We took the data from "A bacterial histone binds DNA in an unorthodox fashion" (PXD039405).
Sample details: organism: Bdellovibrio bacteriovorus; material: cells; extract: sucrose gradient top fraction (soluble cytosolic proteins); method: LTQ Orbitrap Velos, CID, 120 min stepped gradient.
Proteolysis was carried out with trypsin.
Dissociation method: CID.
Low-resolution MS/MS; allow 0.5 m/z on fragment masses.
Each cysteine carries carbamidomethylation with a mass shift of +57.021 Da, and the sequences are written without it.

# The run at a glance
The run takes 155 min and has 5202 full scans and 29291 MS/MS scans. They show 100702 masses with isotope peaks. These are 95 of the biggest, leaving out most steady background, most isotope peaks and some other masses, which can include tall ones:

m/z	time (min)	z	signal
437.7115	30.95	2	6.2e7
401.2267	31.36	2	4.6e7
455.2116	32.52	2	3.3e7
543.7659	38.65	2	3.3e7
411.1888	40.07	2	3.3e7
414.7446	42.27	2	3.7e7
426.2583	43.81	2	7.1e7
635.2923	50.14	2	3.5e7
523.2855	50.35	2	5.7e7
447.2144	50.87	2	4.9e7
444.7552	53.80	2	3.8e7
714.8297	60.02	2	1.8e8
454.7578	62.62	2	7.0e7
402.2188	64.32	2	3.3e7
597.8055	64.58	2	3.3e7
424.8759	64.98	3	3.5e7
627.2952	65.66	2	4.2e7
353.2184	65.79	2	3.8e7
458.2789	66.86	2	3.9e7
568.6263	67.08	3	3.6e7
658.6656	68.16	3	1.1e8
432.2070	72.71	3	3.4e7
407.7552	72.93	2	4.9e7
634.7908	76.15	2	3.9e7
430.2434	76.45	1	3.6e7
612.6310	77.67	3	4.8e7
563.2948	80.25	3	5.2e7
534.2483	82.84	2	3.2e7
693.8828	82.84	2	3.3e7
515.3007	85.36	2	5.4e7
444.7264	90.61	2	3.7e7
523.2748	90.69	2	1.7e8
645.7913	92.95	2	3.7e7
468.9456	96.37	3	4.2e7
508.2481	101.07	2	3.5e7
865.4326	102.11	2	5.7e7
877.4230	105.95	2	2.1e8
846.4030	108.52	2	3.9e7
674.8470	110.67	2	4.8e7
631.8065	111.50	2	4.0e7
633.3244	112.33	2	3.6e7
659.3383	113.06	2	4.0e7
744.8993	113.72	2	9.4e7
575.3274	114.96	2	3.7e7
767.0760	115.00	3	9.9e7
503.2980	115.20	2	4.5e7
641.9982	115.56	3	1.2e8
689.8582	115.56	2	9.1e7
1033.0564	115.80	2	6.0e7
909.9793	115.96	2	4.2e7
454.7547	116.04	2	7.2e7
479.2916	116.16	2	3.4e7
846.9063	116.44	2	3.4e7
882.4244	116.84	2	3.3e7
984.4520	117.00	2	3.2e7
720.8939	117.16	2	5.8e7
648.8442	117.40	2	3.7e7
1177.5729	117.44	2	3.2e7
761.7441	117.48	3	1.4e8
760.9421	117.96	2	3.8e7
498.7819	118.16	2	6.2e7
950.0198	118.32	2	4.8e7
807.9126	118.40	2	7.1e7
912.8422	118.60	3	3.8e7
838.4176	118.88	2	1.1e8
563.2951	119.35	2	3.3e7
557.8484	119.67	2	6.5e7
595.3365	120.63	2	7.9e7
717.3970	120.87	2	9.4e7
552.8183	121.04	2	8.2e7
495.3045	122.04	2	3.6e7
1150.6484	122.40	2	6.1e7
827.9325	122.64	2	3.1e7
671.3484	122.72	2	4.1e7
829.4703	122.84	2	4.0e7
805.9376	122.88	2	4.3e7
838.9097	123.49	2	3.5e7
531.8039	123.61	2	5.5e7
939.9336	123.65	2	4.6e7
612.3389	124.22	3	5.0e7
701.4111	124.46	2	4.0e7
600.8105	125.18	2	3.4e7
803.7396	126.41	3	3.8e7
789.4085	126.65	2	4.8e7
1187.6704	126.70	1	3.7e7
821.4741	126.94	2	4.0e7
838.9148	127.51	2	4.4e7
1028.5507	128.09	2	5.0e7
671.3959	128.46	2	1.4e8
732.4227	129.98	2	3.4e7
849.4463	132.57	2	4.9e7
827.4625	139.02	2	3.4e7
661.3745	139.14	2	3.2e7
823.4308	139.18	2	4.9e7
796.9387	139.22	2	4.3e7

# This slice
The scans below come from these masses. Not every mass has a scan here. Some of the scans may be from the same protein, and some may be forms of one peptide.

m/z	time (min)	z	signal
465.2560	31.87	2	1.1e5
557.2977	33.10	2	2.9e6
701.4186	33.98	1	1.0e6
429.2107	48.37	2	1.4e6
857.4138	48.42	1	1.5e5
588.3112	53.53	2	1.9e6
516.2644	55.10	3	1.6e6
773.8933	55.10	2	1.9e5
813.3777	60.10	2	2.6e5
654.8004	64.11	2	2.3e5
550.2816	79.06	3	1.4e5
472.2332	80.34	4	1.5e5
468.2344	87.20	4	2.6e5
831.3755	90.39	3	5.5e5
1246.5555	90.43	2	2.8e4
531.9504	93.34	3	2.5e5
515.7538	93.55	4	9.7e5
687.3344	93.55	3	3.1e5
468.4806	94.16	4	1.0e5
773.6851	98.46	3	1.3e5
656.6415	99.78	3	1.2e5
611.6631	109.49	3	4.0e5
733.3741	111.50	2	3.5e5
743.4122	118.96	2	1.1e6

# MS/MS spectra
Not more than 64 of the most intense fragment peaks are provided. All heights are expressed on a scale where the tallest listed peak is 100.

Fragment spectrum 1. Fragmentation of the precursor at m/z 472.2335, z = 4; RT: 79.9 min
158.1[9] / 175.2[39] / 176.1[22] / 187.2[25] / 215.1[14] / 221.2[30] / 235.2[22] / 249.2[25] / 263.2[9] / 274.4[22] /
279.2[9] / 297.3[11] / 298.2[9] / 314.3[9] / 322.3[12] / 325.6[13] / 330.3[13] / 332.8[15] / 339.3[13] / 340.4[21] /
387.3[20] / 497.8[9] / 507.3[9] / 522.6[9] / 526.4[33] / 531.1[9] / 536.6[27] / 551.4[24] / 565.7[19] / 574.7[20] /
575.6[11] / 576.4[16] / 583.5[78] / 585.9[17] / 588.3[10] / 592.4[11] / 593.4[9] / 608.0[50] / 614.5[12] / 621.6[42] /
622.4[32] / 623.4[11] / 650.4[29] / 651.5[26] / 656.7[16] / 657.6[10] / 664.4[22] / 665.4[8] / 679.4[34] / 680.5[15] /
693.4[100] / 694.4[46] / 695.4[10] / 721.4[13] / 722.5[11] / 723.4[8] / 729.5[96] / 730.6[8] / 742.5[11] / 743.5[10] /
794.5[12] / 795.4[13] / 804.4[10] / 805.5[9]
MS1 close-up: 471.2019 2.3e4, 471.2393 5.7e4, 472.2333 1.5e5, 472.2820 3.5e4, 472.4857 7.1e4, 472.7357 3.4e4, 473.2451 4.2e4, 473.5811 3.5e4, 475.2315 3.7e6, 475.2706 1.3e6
Fragment annotation: {"175.2": "y1", "497.8": "y8++", "526.4": "y9++", "583.5": "y10++", "650.4": "b5", "721.4": "b6"}
Candidate sequences:
  IM(+15.99)FQNANGLGFEVHHR | 0.98

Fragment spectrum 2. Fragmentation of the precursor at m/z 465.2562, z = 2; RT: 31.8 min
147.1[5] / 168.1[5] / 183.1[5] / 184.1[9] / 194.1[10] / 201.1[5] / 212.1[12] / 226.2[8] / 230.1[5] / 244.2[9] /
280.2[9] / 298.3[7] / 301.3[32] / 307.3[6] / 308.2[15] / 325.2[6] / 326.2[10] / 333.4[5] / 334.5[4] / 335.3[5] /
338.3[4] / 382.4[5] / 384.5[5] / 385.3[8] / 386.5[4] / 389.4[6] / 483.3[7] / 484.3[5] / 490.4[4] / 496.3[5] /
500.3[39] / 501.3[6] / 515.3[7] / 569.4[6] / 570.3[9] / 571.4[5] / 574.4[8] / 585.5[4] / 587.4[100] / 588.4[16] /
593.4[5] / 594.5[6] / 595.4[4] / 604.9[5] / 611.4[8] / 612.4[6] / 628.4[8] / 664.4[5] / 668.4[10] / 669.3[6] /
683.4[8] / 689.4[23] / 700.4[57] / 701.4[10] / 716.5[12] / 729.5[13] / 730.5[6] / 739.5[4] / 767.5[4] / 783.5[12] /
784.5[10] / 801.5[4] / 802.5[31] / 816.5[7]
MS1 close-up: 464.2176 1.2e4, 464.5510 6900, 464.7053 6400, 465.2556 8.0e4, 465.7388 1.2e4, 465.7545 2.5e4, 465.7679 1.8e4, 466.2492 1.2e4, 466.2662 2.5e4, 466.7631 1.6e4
Fragment annotation: {"147.1": "y1", "212.1": "b2-H2O", "226.2": "y2-H2O", "230.1": "b2", "244.2": "y2", "301.3": "y3", "325.2": "b3-H2O", "326.2": "b3-NH3", "500.3": "y5", "501.3": "b5", "569.4": "y6-H2O", "570.3": "y6-NH3", "587.4": "y6", "588.4": "y6 isotope", "611.4": "b6-H2O", "668.4": "b7-H2O", "683.4": "y7-NH3", "700.4": "y7", "701.4": "y7 isotope", "783.5": "b8", "801.5": "y8"}
Candidate sequences:
  QTISAQGPK | 0.99

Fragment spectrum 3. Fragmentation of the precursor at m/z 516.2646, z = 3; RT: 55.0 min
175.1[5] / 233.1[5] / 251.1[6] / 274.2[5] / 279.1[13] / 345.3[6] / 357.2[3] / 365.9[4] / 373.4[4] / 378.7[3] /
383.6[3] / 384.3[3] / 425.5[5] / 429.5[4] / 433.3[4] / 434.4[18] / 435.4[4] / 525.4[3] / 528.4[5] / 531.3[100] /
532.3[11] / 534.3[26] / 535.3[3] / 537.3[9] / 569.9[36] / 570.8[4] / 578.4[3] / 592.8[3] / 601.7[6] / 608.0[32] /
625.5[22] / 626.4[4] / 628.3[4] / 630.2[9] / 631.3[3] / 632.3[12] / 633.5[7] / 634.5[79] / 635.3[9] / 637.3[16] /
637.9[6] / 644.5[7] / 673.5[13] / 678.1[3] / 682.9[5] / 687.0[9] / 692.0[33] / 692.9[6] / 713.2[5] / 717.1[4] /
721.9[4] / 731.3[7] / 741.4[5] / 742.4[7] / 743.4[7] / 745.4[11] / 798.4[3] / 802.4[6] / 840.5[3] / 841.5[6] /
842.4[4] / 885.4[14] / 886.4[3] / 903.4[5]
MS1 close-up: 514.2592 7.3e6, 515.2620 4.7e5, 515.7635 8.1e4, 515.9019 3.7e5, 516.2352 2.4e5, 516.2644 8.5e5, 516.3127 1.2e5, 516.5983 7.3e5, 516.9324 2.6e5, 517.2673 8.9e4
Fragment annotation: {"175.1": "y1", "274.2": "y2", "345.3": "y3", "373.4": "y7++", "531.3": "y5", "532.3": "y5 isotope", "537.3": "b10++", "630.2": "b5", "631.3": "b5 isotope", "637.3": "b12++", "644.5": "y6", "687.0": "b13++ or y13-H2O++", "731.3": "b6", "745.4": "y7", "802.4": "b7", "885.4": "b8-H2O", "903.4": "b8"}
Candidate sequences:
  RDQTETATLGEAVR | 0.99

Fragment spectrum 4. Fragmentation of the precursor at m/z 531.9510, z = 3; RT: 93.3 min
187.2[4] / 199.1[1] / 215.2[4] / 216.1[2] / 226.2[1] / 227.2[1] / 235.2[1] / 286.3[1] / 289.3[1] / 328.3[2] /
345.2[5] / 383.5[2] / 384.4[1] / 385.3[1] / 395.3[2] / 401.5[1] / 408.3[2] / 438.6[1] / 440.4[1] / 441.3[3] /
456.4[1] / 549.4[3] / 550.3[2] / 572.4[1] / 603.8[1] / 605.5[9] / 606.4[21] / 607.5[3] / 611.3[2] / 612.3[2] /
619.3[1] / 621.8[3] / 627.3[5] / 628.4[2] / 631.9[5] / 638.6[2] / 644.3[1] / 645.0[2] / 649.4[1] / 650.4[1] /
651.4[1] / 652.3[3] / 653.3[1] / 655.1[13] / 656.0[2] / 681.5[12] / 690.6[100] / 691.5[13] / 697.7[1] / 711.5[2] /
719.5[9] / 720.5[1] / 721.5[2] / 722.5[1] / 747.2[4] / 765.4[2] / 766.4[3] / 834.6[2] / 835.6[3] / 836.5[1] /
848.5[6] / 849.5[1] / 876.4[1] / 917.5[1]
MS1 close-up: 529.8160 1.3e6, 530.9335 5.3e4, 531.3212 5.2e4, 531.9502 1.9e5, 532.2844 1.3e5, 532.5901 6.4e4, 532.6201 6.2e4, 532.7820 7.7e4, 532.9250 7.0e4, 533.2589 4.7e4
Fragment annotation: {"187.2": "a2", "215.2": "b2", "605.5": "y10++", "655.1": "y11++", "681.5": "y12-H2O++", "690.6": "y12++", "747.2": "y13++"}
Candidate sequences:
  TLAVYEDEVLDAKK | 0.90

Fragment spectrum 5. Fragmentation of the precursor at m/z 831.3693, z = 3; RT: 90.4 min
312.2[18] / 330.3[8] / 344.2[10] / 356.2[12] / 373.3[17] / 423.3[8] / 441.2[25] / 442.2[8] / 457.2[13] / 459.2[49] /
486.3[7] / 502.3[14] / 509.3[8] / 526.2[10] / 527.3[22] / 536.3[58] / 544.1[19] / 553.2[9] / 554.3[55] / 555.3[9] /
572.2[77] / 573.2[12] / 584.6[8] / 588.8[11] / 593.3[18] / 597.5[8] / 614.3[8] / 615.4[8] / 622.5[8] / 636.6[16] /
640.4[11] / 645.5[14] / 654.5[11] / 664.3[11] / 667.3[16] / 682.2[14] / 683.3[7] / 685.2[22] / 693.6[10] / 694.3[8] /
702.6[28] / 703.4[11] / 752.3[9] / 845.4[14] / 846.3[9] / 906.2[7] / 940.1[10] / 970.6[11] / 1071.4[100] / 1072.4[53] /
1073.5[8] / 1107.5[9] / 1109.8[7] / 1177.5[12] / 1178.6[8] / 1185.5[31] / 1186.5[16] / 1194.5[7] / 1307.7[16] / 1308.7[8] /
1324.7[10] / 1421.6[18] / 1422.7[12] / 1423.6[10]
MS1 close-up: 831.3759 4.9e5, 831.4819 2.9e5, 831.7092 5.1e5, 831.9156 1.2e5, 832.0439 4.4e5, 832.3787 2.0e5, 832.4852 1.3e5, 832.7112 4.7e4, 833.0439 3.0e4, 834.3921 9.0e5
Fragment annotation: {"423.3": "y6++", "486.3": "b4", "536.3": "y8++", "553.2": "y4", "554.3": "b9++", "588.8": "b10-H2O++", "593.3": "y9++", "597.5": "b10++", "614.3": "b5", "645.5": "b11-H2O++", "654.5": "b11++", "664.3": "y5-H2O", "682.2": "y5", "683.3": "y5 isotope", "693.6": "y11++", "845.4": "y6", "846.3": "y6 isotope", "906.2": "b15++", "940.1": "y15++", "970.6": "b16++", "1071.4": "y8", "1072.4": "y8 isotope", "1107.5": "b9", "1185.5": "y9", "1186.5": "y9 isotope", "1194.5": "b10", "1307.7": "b11", "1308.7": "b11 isotope", "1421.6": "b12", "1422.7": "b12 isotope"}
Candidate sequences:
  KEDIQTDNYSLNPEYEYDQK | 0.90

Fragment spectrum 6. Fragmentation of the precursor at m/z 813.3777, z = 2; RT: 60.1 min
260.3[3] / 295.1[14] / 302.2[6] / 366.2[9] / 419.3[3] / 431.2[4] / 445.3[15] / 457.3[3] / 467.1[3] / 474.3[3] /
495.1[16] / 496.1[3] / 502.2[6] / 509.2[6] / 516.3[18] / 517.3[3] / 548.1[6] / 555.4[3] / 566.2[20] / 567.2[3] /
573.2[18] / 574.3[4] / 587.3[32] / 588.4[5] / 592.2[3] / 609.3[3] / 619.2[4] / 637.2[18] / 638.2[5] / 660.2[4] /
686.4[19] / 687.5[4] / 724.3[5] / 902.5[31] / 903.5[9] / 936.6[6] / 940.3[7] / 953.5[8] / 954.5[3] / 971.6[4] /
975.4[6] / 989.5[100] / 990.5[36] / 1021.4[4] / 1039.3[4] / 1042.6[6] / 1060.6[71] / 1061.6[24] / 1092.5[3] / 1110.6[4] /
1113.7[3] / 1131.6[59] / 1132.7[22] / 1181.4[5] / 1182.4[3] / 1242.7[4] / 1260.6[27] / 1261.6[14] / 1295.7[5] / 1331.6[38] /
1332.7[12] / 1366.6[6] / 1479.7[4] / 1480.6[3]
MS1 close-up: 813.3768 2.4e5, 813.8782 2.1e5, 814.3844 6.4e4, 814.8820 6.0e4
Fragment annotation: {"260.3": "y2", "295.1": "b2", "366.2": "b3", "445.3": "y4", "467.1": "a4", "495.1": "b4", "496.1": "b4 isotope", "516.3": "y5", "517.3": "y5 isotope", "566.2": "b5", "567.2": "b5 isotope", "587.3": "y6", "588.4": "y6 isotope", "609.3": "a6", "619.2": "b6-H2O", "637.2": "b6", "638.2": "b6 isotope", "686.4": "y7", "687.5": "y7 isotope", "724.3": "b7", "902.5": "y9", "903.5": "y9 isotope", "940.3": "b9", "971.6": "y10-H2O", "989.5": "y10", "990.5": "y10 isotope", "1021.4": "b10-H2O", "1039.3": "b10", "1042.6": "y11-H2O", "1060.6": "y11", "1061.6": "y11 isotope", "1092.5": "b11-H2O", "1110.6": "b11", "1113.7": "y12-H2O", "1131.6": "y12", "1132.7": "y12 isotope", "1181.4": "b12", "1182.4": "b12 isotope", "1242.7": "y13-H2O", "1260.6": "y13", "1261.6": "y13 isotope", "1331.6": "y14", "1332.7": "y14 isotope", "1366.6": "b14", "1479.7": "b15", "1480.6": "b15 isotope"}
Candidate sequences:
  M(+15.99)M(+15.99)AEAASTDVAAGQIK | 0.99

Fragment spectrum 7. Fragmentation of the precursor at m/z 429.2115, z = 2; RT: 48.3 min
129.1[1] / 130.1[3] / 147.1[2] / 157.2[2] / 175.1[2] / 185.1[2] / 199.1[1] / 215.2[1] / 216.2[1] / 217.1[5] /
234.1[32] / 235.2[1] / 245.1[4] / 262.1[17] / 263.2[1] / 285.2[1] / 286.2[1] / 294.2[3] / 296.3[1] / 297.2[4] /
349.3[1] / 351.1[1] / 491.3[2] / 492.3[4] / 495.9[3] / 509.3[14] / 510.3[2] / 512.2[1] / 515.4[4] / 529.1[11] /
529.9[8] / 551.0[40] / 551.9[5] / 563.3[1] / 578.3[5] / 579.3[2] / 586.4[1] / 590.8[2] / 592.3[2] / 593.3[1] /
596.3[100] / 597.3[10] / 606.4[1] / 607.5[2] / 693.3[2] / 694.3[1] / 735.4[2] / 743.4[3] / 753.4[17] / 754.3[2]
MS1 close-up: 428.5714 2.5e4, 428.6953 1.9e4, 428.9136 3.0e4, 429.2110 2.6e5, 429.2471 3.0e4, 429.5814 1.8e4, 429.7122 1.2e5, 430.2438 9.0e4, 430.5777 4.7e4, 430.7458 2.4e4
Fragment annotation: {"130.1": "y1-NH3", "147.1": "y1", "234.1": "a2", "245.1": "b2-NH3", "262.1": "b2", "294.2": "y2", "491.3": "y4-H2O", "492.3": "y4-NH3", "509.3": "y4", "510.3": "y4 isotope", "578.3": "y5-H2O", "596.3": "y5", "597.3": "y5 isotope", "743.4": "y6"}
Candidate sequences:
  NFSQSFK | 0.98

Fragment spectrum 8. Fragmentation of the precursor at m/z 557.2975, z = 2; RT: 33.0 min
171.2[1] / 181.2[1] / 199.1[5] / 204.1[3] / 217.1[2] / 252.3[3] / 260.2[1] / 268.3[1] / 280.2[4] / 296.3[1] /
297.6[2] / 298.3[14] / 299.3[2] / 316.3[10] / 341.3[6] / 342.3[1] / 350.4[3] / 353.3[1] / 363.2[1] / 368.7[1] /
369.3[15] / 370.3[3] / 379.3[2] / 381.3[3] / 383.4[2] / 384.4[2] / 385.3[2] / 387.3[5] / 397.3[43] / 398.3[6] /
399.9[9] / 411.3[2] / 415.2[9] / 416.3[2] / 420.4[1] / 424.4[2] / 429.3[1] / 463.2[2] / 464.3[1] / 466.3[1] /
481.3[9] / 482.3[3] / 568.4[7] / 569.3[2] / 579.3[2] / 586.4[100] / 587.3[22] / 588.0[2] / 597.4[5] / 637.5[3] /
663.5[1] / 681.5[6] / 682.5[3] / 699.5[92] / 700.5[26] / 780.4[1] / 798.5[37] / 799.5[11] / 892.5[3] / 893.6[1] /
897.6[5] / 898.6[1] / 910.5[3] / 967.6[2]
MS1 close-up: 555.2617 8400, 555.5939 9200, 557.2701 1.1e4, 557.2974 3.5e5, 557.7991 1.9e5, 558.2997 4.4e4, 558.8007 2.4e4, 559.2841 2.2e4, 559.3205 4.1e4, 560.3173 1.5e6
Fragment annotation: {"199.1": "b2-H2O", "204.1": "y2", "298.3": "b3-H2O", "316.3": "b3", "341.3": "y3", "350.4": "y7++", "387.3": "a4", "397.3": "b4-H2O", "399.9": "y8++", "415.2": "b4", "416.3": "b4 isotope", "481.3": "y5-H2O", "568.4": "y6-H2O", "586.4": "y6", "587.3": "y6 isotope", "597.4": "b6-H2O", "681.5": "y7-H2O", "699.5": "y7", "700.5": "y7 isotope", "798.5": "y8", "799.5": "y8 isotope", "892.5": "b9-H2O", "893.6": "b9-H2O isotope", "897.6": "y9", "898.6": "y9 isotope", "910.5": "b9"}
Candidate sequences:
  ESVVISGTHGK | 0.99

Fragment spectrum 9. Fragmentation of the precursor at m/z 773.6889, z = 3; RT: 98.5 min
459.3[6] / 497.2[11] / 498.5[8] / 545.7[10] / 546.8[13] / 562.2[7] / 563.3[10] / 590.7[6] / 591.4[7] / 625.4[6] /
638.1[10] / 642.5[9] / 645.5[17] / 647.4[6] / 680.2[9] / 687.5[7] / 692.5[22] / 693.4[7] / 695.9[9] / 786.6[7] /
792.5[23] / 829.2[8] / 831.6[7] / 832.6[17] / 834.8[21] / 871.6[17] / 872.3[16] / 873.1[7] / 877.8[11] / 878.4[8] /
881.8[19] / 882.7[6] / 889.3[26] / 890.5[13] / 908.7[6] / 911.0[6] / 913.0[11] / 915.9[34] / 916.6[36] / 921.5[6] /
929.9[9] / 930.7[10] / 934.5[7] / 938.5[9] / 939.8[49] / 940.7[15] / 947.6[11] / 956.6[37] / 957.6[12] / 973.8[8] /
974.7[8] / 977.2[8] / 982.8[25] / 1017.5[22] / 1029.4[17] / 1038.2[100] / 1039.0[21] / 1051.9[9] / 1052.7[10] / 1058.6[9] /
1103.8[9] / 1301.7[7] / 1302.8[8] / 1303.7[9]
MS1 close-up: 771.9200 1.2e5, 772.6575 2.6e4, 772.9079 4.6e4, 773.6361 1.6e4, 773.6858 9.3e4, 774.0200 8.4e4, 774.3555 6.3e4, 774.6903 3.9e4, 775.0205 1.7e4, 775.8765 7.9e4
Fragment annotation: nothing assigned
Candidate sequences: unknown

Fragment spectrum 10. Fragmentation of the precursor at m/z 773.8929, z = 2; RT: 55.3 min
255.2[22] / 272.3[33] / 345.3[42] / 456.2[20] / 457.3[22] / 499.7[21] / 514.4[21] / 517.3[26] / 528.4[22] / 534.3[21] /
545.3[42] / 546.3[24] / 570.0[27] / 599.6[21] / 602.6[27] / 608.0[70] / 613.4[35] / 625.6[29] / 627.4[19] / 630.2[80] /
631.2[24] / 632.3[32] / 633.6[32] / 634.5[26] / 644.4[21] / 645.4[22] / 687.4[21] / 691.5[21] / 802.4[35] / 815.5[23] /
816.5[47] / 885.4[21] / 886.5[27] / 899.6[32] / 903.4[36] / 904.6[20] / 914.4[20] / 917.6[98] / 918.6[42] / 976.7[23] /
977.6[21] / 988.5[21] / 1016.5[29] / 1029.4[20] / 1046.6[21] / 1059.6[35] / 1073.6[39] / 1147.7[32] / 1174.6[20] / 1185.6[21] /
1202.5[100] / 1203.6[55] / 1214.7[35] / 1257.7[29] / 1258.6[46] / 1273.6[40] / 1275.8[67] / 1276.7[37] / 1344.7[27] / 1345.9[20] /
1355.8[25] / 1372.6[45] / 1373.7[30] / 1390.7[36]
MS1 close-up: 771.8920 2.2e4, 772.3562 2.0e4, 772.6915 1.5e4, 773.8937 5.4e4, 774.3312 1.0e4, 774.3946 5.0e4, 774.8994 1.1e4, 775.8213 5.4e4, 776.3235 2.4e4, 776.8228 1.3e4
Same neutral mass as scan 3, at another charge and at about the same time. Recurring here: scan 3's b5, b7, b8, y3 and y6.
Fragment annotation: {"255.2": "b2-NH3", "272.3": "b2", "345.3": "y3", "456.2": "y4-H2O", "457.3": "y4-NH3", "514.4": "y5-NH3", "613.4": "b5-NH3", "627.4": "y6-NH3", "630.2": "b5", "631.2": "b5 isotope", "644.4": "y6", "802.4": "b7", "816.5": "y8", "885.4": "b8-H2O", "886.5": "b8-NH3", "903.4": "b8", "904.6": "b8 isotope", "917.6": "y9", "918.6": "y9 isotope", "988.5": "a9", "1016.5": "b9", "1029.4": "y10-NH3", "1046.6": "y10", "1073.6": "b10", "1147.7": "y11", "1174.6": "a11", "1185.6": "b11-NH3", "1202.5": "b11", "1203.6": "b11 isotope", "1257.7": "y12-H2O", "1273.6": "b12", "1275.8": "y12", "1276.7": "y12 isotope", "1344.7": "a13", "1372.6": "b13", "1373.7": "b13 isotope", "1390.7": "y13"}
Candidate sequences:
  RDQTETATLGEAVR | 0.99

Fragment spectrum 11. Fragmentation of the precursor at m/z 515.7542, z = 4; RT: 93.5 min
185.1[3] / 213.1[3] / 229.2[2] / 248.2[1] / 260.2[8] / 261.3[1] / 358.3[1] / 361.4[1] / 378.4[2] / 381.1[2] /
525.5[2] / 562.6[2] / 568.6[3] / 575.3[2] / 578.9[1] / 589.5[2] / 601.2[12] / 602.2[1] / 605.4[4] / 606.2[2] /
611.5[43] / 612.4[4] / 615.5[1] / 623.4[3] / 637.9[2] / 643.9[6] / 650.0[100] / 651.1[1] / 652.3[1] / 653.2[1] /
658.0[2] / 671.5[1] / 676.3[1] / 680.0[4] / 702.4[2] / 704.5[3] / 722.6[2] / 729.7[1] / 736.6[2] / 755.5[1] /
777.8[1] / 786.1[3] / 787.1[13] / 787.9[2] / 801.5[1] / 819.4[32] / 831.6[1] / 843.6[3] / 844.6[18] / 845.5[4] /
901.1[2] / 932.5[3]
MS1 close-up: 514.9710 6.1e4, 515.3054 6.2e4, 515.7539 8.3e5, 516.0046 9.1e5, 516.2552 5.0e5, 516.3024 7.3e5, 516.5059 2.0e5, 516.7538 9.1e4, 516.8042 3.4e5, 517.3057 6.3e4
Fragment annotation: {"229.2": "b2", "260.2": "y2", "525.5": "y13+++", "601.2": "b5", "602.2": "b5 isotope", "611.5": "y15+++", "650.0": "y16+++", "680.0": "b11++", "736.6": "b12++", "786.1": "b13++", "787.1": "y13++"}
Candidate sequences:
  IDEENRFSTHELVDDLK | 0.99

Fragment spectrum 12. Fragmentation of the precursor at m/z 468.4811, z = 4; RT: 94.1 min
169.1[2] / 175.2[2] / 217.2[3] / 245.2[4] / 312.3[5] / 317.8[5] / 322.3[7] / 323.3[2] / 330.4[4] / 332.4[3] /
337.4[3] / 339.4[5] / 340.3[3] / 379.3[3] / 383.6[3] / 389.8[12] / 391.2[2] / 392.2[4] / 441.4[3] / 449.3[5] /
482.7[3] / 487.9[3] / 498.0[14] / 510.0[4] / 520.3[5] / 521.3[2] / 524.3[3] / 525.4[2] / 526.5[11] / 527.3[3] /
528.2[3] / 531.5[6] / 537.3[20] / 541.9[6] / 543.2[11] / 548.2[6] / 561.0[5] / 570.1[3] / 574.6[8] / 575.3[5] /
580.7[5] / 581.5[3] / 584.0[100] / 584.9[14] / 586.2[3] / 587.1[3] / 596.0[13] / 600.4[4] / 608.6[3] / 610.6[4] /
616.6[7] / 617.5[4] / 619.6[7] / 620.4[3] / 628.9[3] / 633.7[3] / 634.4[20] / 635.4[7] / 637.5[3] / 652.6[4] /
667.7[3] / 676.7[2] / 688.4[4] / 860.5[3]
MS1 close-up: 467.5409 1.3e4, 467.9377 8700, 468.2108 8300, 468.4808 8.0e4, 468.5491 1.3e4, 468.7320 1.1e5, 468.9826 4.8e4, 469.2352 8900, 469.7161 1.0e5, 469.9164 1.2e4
Relative to scan 1, this peptide measures about 15.01 Da lighter. Recurring here: that scan's y1, y8++ and y9++.
Fragment annotation: {"175.2": "y1", "217.2": "a2", "245.2": "b2", "312.3": "y2", "389.8": "y10+++", "392.2": "b3", "449.3": "y3", "498.0": "y8++", "520.3": "b4", "521.3": "b4 isotope", "526.5": "y9++", "537.3": "y14-H2O+++ or y14-NH3+++", "543.2": "y14+++", "584.0": "y10++", "634.4": "b5", "635.4": "b5 isotope", "688.4": "b6-NH3"}
Candidate sequences:
  IMFQNAN(+0.98)GLGFEVHHR | 0.95

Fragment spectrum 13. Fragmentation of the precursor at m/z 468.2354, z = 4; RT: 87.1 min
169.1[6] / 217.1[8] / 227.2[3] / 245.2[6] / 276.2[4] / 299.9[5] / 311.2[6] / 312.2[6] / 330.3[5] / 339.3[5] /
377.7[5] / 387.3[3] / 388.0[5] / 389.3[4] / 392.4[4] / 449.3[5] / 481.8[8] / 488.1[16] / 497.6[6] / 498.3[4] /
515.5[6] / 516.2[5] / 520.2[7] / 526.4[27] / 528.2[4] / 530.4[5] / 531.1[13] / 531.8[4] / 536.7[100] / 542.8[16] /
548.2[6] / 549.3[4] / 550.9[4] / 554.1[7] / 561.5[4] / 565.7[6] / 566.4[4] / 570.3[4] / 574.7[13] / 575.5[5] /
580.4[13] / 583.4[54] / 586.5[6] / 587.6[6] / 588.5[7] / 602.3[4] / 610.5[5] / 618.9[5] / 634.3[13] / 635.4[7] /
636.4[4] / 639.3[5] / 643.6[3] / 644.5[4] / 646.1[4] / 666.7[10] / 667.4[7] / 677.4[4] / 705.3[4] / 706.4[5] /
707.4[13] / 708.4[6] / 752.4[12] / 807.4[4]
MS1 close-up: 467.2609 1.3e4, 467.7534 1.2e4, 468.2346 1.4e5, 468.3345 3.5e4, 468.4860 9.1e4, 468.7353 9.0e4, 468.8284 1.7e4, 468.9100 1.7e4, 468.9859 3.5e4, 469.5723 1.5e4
Compared with scan 12, the neutral mass is about 0.98 Da lighter. The peaks in common include scan 12's b2, b4, b5, y3, y9++ and y14+++.
Fragment annotation: {"217.1": "a2", "245.2": "b2", "449.3": "y3", "520.2": "b4", "526.4": "y9++", "536.7": "y14-H2O+++", "542.8": "y14+++", "548.2": "y4", "574.7": "y10-H2O++ or y10-NH3++", "580.4": "y15-H2O+++", "583.4": "y10++", "634.3": "b5", "635.4": "b5 isotope", "666.7": "y12-H2O++", "705.3": "b6"}
Candidate sequences:
  IMFQNANGLGFEVHHR | 0.99

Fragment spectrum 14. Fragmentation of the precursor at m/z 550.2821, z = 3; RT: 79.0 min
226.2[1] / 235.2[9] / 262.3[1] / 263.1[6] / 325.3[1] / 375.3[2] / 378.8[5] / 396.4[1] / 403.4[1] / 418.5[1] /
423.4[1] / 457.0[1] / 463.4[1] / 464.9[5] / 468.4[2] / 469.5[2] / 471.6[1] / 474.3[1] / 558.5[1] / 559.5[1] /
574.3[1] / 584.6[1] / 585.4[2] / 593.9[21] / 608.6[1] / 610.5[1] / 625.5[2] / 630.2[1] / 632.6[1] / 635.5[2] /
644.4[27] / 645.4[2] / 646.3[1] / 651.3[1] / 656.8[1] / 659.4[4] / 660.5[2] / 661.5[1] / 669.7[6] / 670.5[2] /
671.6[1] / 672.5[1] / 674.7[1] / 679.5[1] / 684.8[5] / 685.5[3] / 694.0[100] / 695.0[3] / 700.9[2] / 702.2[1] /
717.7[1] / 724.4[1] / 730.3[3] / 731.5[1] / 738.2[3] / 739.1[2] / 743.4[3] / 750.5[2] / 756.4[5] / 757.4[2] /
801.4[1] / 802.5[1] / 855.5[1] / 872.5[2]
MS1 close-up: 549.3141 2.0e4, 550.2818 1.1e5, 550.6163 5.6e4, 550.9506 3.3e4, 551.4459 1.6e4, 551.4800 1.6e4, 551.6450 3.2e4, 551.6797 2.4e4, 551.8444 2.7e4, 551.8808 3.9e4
Fragment annotation: {"235.2": "a2", "263.1": "b2", "593.9": "y11++", "635.5": "y12-H2O++", "644.4": "y12++", "694.0": "y13++"}
Candidate sequences:
  YVVTPNGLATHYADK | 0.95

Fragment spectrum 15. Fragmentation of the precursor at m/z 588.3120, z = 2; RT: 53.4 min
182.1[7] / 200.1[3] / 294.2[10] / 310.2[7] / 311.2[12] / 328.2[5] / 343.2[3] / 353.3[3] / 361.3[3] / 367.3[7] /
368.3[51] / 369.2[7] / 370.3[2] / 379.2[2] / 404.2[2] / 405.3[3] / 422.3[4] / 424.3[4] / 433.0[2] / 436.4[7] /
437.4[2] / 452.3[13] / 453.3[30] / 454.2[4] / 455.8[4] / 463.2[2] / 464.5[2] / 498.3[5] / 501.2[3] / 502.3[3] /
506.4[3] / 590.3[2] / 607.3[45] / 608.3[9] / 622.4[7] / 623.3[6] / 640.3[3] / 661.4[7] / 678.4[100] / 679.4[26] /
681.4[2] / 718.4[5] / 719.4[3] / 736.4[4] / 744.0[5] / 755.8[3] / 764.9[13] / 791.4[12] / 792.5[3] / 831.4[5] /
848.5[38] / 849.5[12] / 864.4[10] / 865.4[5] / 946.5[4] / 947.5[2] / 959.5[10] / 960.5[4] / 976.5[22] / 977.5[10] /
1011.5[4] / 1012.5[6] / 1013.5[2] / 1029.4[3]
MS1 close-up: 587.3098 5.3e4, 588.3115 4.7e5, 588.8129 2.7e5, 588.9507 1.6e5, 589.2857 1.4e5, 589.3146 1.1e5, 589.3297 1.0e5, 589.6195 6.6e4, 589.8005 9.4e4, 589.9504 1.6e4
Fragment annotation: {"182.1": "b2-H2O", "200.1": "b2", "294.2": "y2", "310.2": "b3-H2O", "311.2": "b3-NH3", "328.2": "b3", "368.3": "b4-NH3", "369.2": "b4-NH3 isotope", "404.2": "y3-H2O", "422.3": "y3", "498.3": "b5", "590.3": "y5-NH3", "607.3": "y5", "608.3": "y5 isotope", "622.4": "b7-H2O", "640.3": "b7", "661.4": "y6-NH3", "678.4": "y6", "679.4": "y6 isotope", "736.4": "b8-H2O", "791.4": "y7", "792.5": "y7 isotope", "848.5": "y8", "849.5": "y8 isotope", "864.4": "b9-H2O", "959.5": "y9-NH3", "960.5": "y9-NH3 isotope", "976.5": "y9", "977.5": "y9 isotope", "1011.5": "b10-H2O", "1012.5": "b10-NH3", "1013.5": "b10-NH3 isotope", "1029.4": "b10"}
Candidate sequences:
  QAQGLAANQFK | 0.99

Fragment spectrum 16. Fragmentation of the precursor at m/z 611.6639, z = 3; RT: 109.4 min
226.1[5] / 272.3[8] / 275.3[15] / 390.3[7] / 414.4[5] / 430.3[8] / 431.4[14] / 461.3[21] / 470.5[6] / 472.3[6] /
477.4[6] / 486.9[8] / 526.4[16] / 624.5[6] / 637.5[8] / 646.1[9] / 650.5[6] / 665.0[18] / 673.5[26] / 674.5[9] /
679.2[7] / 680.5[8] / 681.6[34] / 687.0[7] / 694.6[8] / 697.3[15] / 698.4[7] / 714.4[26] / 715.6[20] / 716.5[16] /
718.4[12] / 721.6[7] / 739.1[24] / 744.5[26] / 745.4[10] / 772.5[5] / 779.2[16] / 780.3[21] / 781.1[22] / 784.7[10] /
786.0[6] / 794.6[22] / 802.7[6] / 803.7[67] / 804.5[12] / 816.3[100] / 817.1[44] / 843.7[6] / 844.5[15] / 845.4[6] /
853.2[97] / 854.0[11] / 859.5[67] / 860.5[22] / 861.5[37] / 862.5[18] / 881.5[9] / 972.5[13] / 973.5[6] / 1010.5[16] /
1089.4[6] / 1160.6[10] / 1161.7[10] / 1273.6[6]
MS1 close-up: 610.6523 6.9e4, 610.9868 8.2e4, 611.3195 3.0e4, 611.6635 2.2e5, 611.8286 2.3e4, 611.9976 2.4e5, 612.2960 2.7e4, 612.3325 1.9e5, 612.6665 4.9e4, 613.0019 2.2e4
Fragment annotation: {"272.3": "b5++", "275.3": "y2", "390.3": "y3", "430.3": "y8++", "431.4": "b8++", "461.3": "y4", "472.3": "b4", "486.9": "y9++", "637.5": "b12++", "646.1": "y12++", "673.5": "y6", "674.5": "y6 isotope", "681.6": "y13++", "687.0": "b13++", "697.3": "b7-NH3", "698.4": "b7-NH3 isotope", "714.4": "b7", "739.1": "y14++", "744.5": "y7", "745.4": "y7 isotope", "780.3": "b15++", "794.6": "y15-H2O++", "803.7": "y15++", "853.2": "y16++", "859.5": "y8", "860.5": "y8 isotope", "861.5": "b8", "862.5": "b8 isotope", "972.5": "y9", "973.5": "y9 isotope", "1089.4": "b10", "1160.6": "b11", "1273.6": "b12"}
Candidate sequences:
  KVEDAGNFLDALVADKK | 0.99

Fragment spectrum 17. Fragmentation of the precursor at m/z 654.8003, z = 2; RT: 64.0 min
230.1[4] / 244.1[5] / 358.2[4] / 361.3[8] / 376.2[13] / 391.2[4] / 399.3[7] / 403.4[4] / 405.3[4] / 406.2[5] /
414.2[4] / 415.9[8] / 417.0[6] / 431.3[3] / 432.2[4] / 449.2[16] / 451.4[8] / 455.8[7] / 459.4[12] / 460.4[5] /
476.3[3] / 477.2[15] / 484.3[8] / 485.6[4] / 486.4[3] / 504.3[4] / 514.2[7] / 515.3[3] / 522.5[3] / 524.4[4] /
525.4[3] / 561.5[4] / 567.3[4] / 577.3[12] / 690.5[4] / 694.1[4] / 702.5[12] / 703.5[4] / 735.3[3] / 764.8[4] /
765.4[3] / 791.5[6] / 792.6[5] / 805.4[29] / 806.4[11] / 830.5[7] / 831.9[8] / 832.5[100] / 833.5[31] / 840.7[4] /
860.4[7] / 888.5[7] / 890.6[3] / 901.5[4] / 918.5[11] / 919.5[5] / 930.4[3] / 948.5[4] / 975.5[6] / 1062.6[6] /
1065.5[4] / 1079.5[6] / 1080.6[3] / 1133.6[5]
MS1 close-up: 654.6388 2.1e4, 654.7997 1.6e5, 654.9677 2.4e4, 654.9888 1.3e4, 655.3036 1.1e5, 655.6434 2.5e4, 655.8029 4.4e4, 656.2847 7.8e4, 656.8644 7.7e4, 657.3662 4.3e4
Fragment annotation: {"244.1": "b3", "391.2": "b4", "399.3": "y3", "504.3": "b5", "514.2": "y4", "805.4": "y6", "806.4": "y6 isotope", "901.5": "y7-NH3", "918.5": "y7", "919.5": "y7 isotope", "1065.5": "y8"}
Candidate sequences:
  DGAFLYQDSHR | 0.95

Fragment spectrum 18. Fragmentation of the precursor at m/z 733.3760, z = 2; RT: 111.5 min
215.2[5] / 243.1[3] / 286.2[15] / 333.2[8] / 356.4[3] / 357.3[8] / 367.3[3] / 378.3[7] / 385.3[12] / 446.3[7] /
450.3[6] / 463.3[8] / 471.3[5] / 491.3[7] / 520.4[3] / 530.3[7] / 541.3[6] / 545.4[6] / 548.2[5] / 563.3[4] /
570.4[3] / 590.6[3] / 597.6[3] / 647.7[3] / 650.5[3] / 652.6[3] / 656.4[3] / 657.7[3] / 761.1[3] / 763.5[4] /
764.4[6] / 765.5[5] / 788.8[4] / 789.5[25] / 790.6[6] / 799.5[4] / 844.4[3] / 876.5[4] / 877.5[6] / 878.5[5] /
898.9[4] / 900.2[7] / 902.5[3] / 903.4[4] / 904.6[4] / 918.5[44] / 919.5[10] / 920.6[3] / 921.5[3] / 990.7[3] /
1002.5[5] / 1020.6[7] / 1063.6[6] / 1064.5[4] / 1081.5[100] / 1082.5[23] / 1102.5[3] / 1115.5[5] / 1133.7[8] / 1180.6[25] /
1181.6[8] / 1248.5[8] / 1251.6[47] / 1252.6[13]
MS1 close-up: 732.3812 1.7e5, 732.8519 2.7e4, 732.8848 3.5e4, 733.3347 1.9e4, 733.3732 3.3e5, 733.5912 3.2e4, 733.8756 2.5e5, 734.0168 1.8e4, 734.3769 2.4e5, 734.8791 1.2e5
Fragment annotation: {"215.2": "b2", "286.2": "b3", "333.2": "y3", "357.3": "a4", "367.3": "b4-H2O", "385.3": "b4", "446.3": "y4", "520.4": "a5", "530.3": "b5-H2O", "541.3": "y9++", "545.4": "y5", "656.4": "y6-H2O", "764.4": "a7", "789.5": "y7", "790.6": "y7 isotope", "903.4": "b8-H2O", "918.5": "y8", "919.5": "y8 isotope", "921.5": "b8", "1002.5": "b9-H2O", "1020.6": "b9", "1063.6": "y9-H2O", "1081.5": "y9", "1082.5": "y9 isotope", "1133.7": "b10", "1180.6": "y10", "1181.6": "y10 isotope", "1251.6": "y11", "1252.6": "y11 isotope"}
Candidate sequences:
  TLAVYEDEVLDAK | 0.99

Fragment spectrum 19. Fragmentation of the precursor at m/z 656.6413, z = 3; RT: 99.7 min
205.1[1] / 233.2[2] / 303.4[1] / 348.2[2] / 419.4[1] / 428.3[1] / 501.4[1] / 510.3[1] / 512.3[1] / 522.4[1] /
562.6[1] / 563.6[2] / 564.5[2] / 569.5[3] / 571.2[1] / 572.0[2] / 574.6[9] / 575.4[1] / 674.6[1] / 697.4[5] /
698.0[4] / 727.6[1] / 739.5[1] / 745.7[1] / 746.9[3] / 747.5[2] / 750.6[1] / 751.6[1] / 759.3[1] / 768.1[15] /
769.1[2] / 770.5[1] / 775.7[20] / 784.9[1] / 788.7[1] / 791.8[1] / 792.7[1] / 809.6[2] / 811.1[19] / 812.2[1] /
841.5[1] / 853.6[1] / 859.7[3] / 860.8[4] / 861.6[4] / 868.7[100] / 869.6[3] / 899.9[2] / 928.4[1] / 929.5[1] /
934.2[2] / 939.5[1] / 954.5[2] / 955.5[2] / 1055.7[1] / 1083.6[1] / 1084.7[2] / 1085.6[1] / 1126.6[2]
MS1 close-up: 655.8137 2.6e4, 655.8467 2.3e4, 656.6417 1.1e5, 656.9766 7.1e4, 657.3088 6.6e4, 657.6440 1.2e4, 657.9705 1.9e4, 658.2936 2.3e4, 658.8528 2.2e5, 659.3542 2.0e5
Fragment annotation: {"697.4": "y12++", "746.9": "y13++", "775.7": "y14++", "811.1": "y15++", "868.7": "y16++", "934.2": "y17++"}
Candidate sequences:
  TMDAGVNVSSLSWDSDKR | 0.90

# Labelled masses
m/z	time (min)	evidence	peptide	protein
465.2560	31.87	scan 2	QTISAQGPK	Uncharacterized protein (Q6MRJ3)
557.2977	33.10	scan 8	ESVVISGTHGK	mpl
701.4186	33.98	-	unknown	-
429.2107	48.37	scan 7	NFSQSFK	mpl
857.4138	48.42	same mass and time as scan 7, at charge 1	NFSQSFK	mpl
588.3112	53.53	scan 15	QAQGLAANQFK	Outer membrane protein (Q6MJK8)
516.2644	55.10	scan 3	RDQTETATLGEAVR	Outer membrane protein (Q6MJK8)
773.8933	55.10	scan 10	RDQTETATLGEAVR	Outer membrane protein (Q6MJK8)
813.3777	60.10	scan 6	M(+15.99)M(+15.99)AEAASTDVAAGQIK	Outer membrane protein (Q6MJK8)
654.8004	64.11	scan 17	DGAFLYQDSHR	Uncharacterized protein (Q6MRJ3)
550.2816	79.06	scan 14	YVVTPNGLATHYADK	Uncharacterized protein (Q6MRJ3)
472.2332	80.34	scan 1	IM(+15.99)FQNANGLGFEVHHR	mpl
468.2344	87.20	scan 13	IMFQNANGLGFEVHHR	mpl
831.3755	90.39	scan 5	KEDIQTDNYSLNPEYEYDQK	Outer membrane protein (Q6MJK8)
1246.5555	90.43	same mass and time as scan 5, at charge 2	KEDIQTDNYSLNPEYEYDQK	Outer membrane protein (Q6MJK8)
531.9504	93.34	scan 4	TLAVYEDEVLDAKK	dcd
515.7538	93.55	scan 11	IDEENRFSTHELVDDLK	mpl
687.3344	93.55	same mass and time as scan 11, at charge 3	IDEENRFSTHELVDDLK	mpl
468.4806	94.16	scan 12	IMFQNAN(+0.98)GLGFEVHHR	mpl
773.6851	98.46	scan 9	unknown	-
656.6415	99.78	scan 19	TMDAGVNVSSLSWDSDKR	Outer membrane protein (Q6MJK8)
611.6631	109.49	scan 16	KVEDAGNFLDALVADKK	Outer membrane protein (Q6MJK8)
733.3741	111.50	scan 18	TLAVYEDEVLDAK	dcd
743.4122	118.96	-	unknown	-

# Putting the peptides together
- Scans 1, 7, 8, 11, 12 and 13: 4 peptides of Mpl protein (mpl, Q6MLQ5). These scans cover residues 92-102, 130-136, 241-256 and 386-402 of its 451 residues.
- Scans 2, 14 and 17: 3 peptides of Uncharacterized protein (Bd0086, Q6MRJ3). These scans cover residues 151-165, 191-199 and 656-666 of its 692 residues.
- Scans 3, 5, 6, 10, 15, 16 and 19: 6 peptides of Outer membrane protein (Bd2767, Q6MJK8). These scans cover residues 98-108, 121-140, 161-208 and 253-268 of its 280 residues.
- Scans 4 and 18: 2 peptides of (DCTP deaminase), deoxycytidine triphosphate deaminase (dcd, Q6MKH9). These scans cover residues 39-52 of its 178 residues.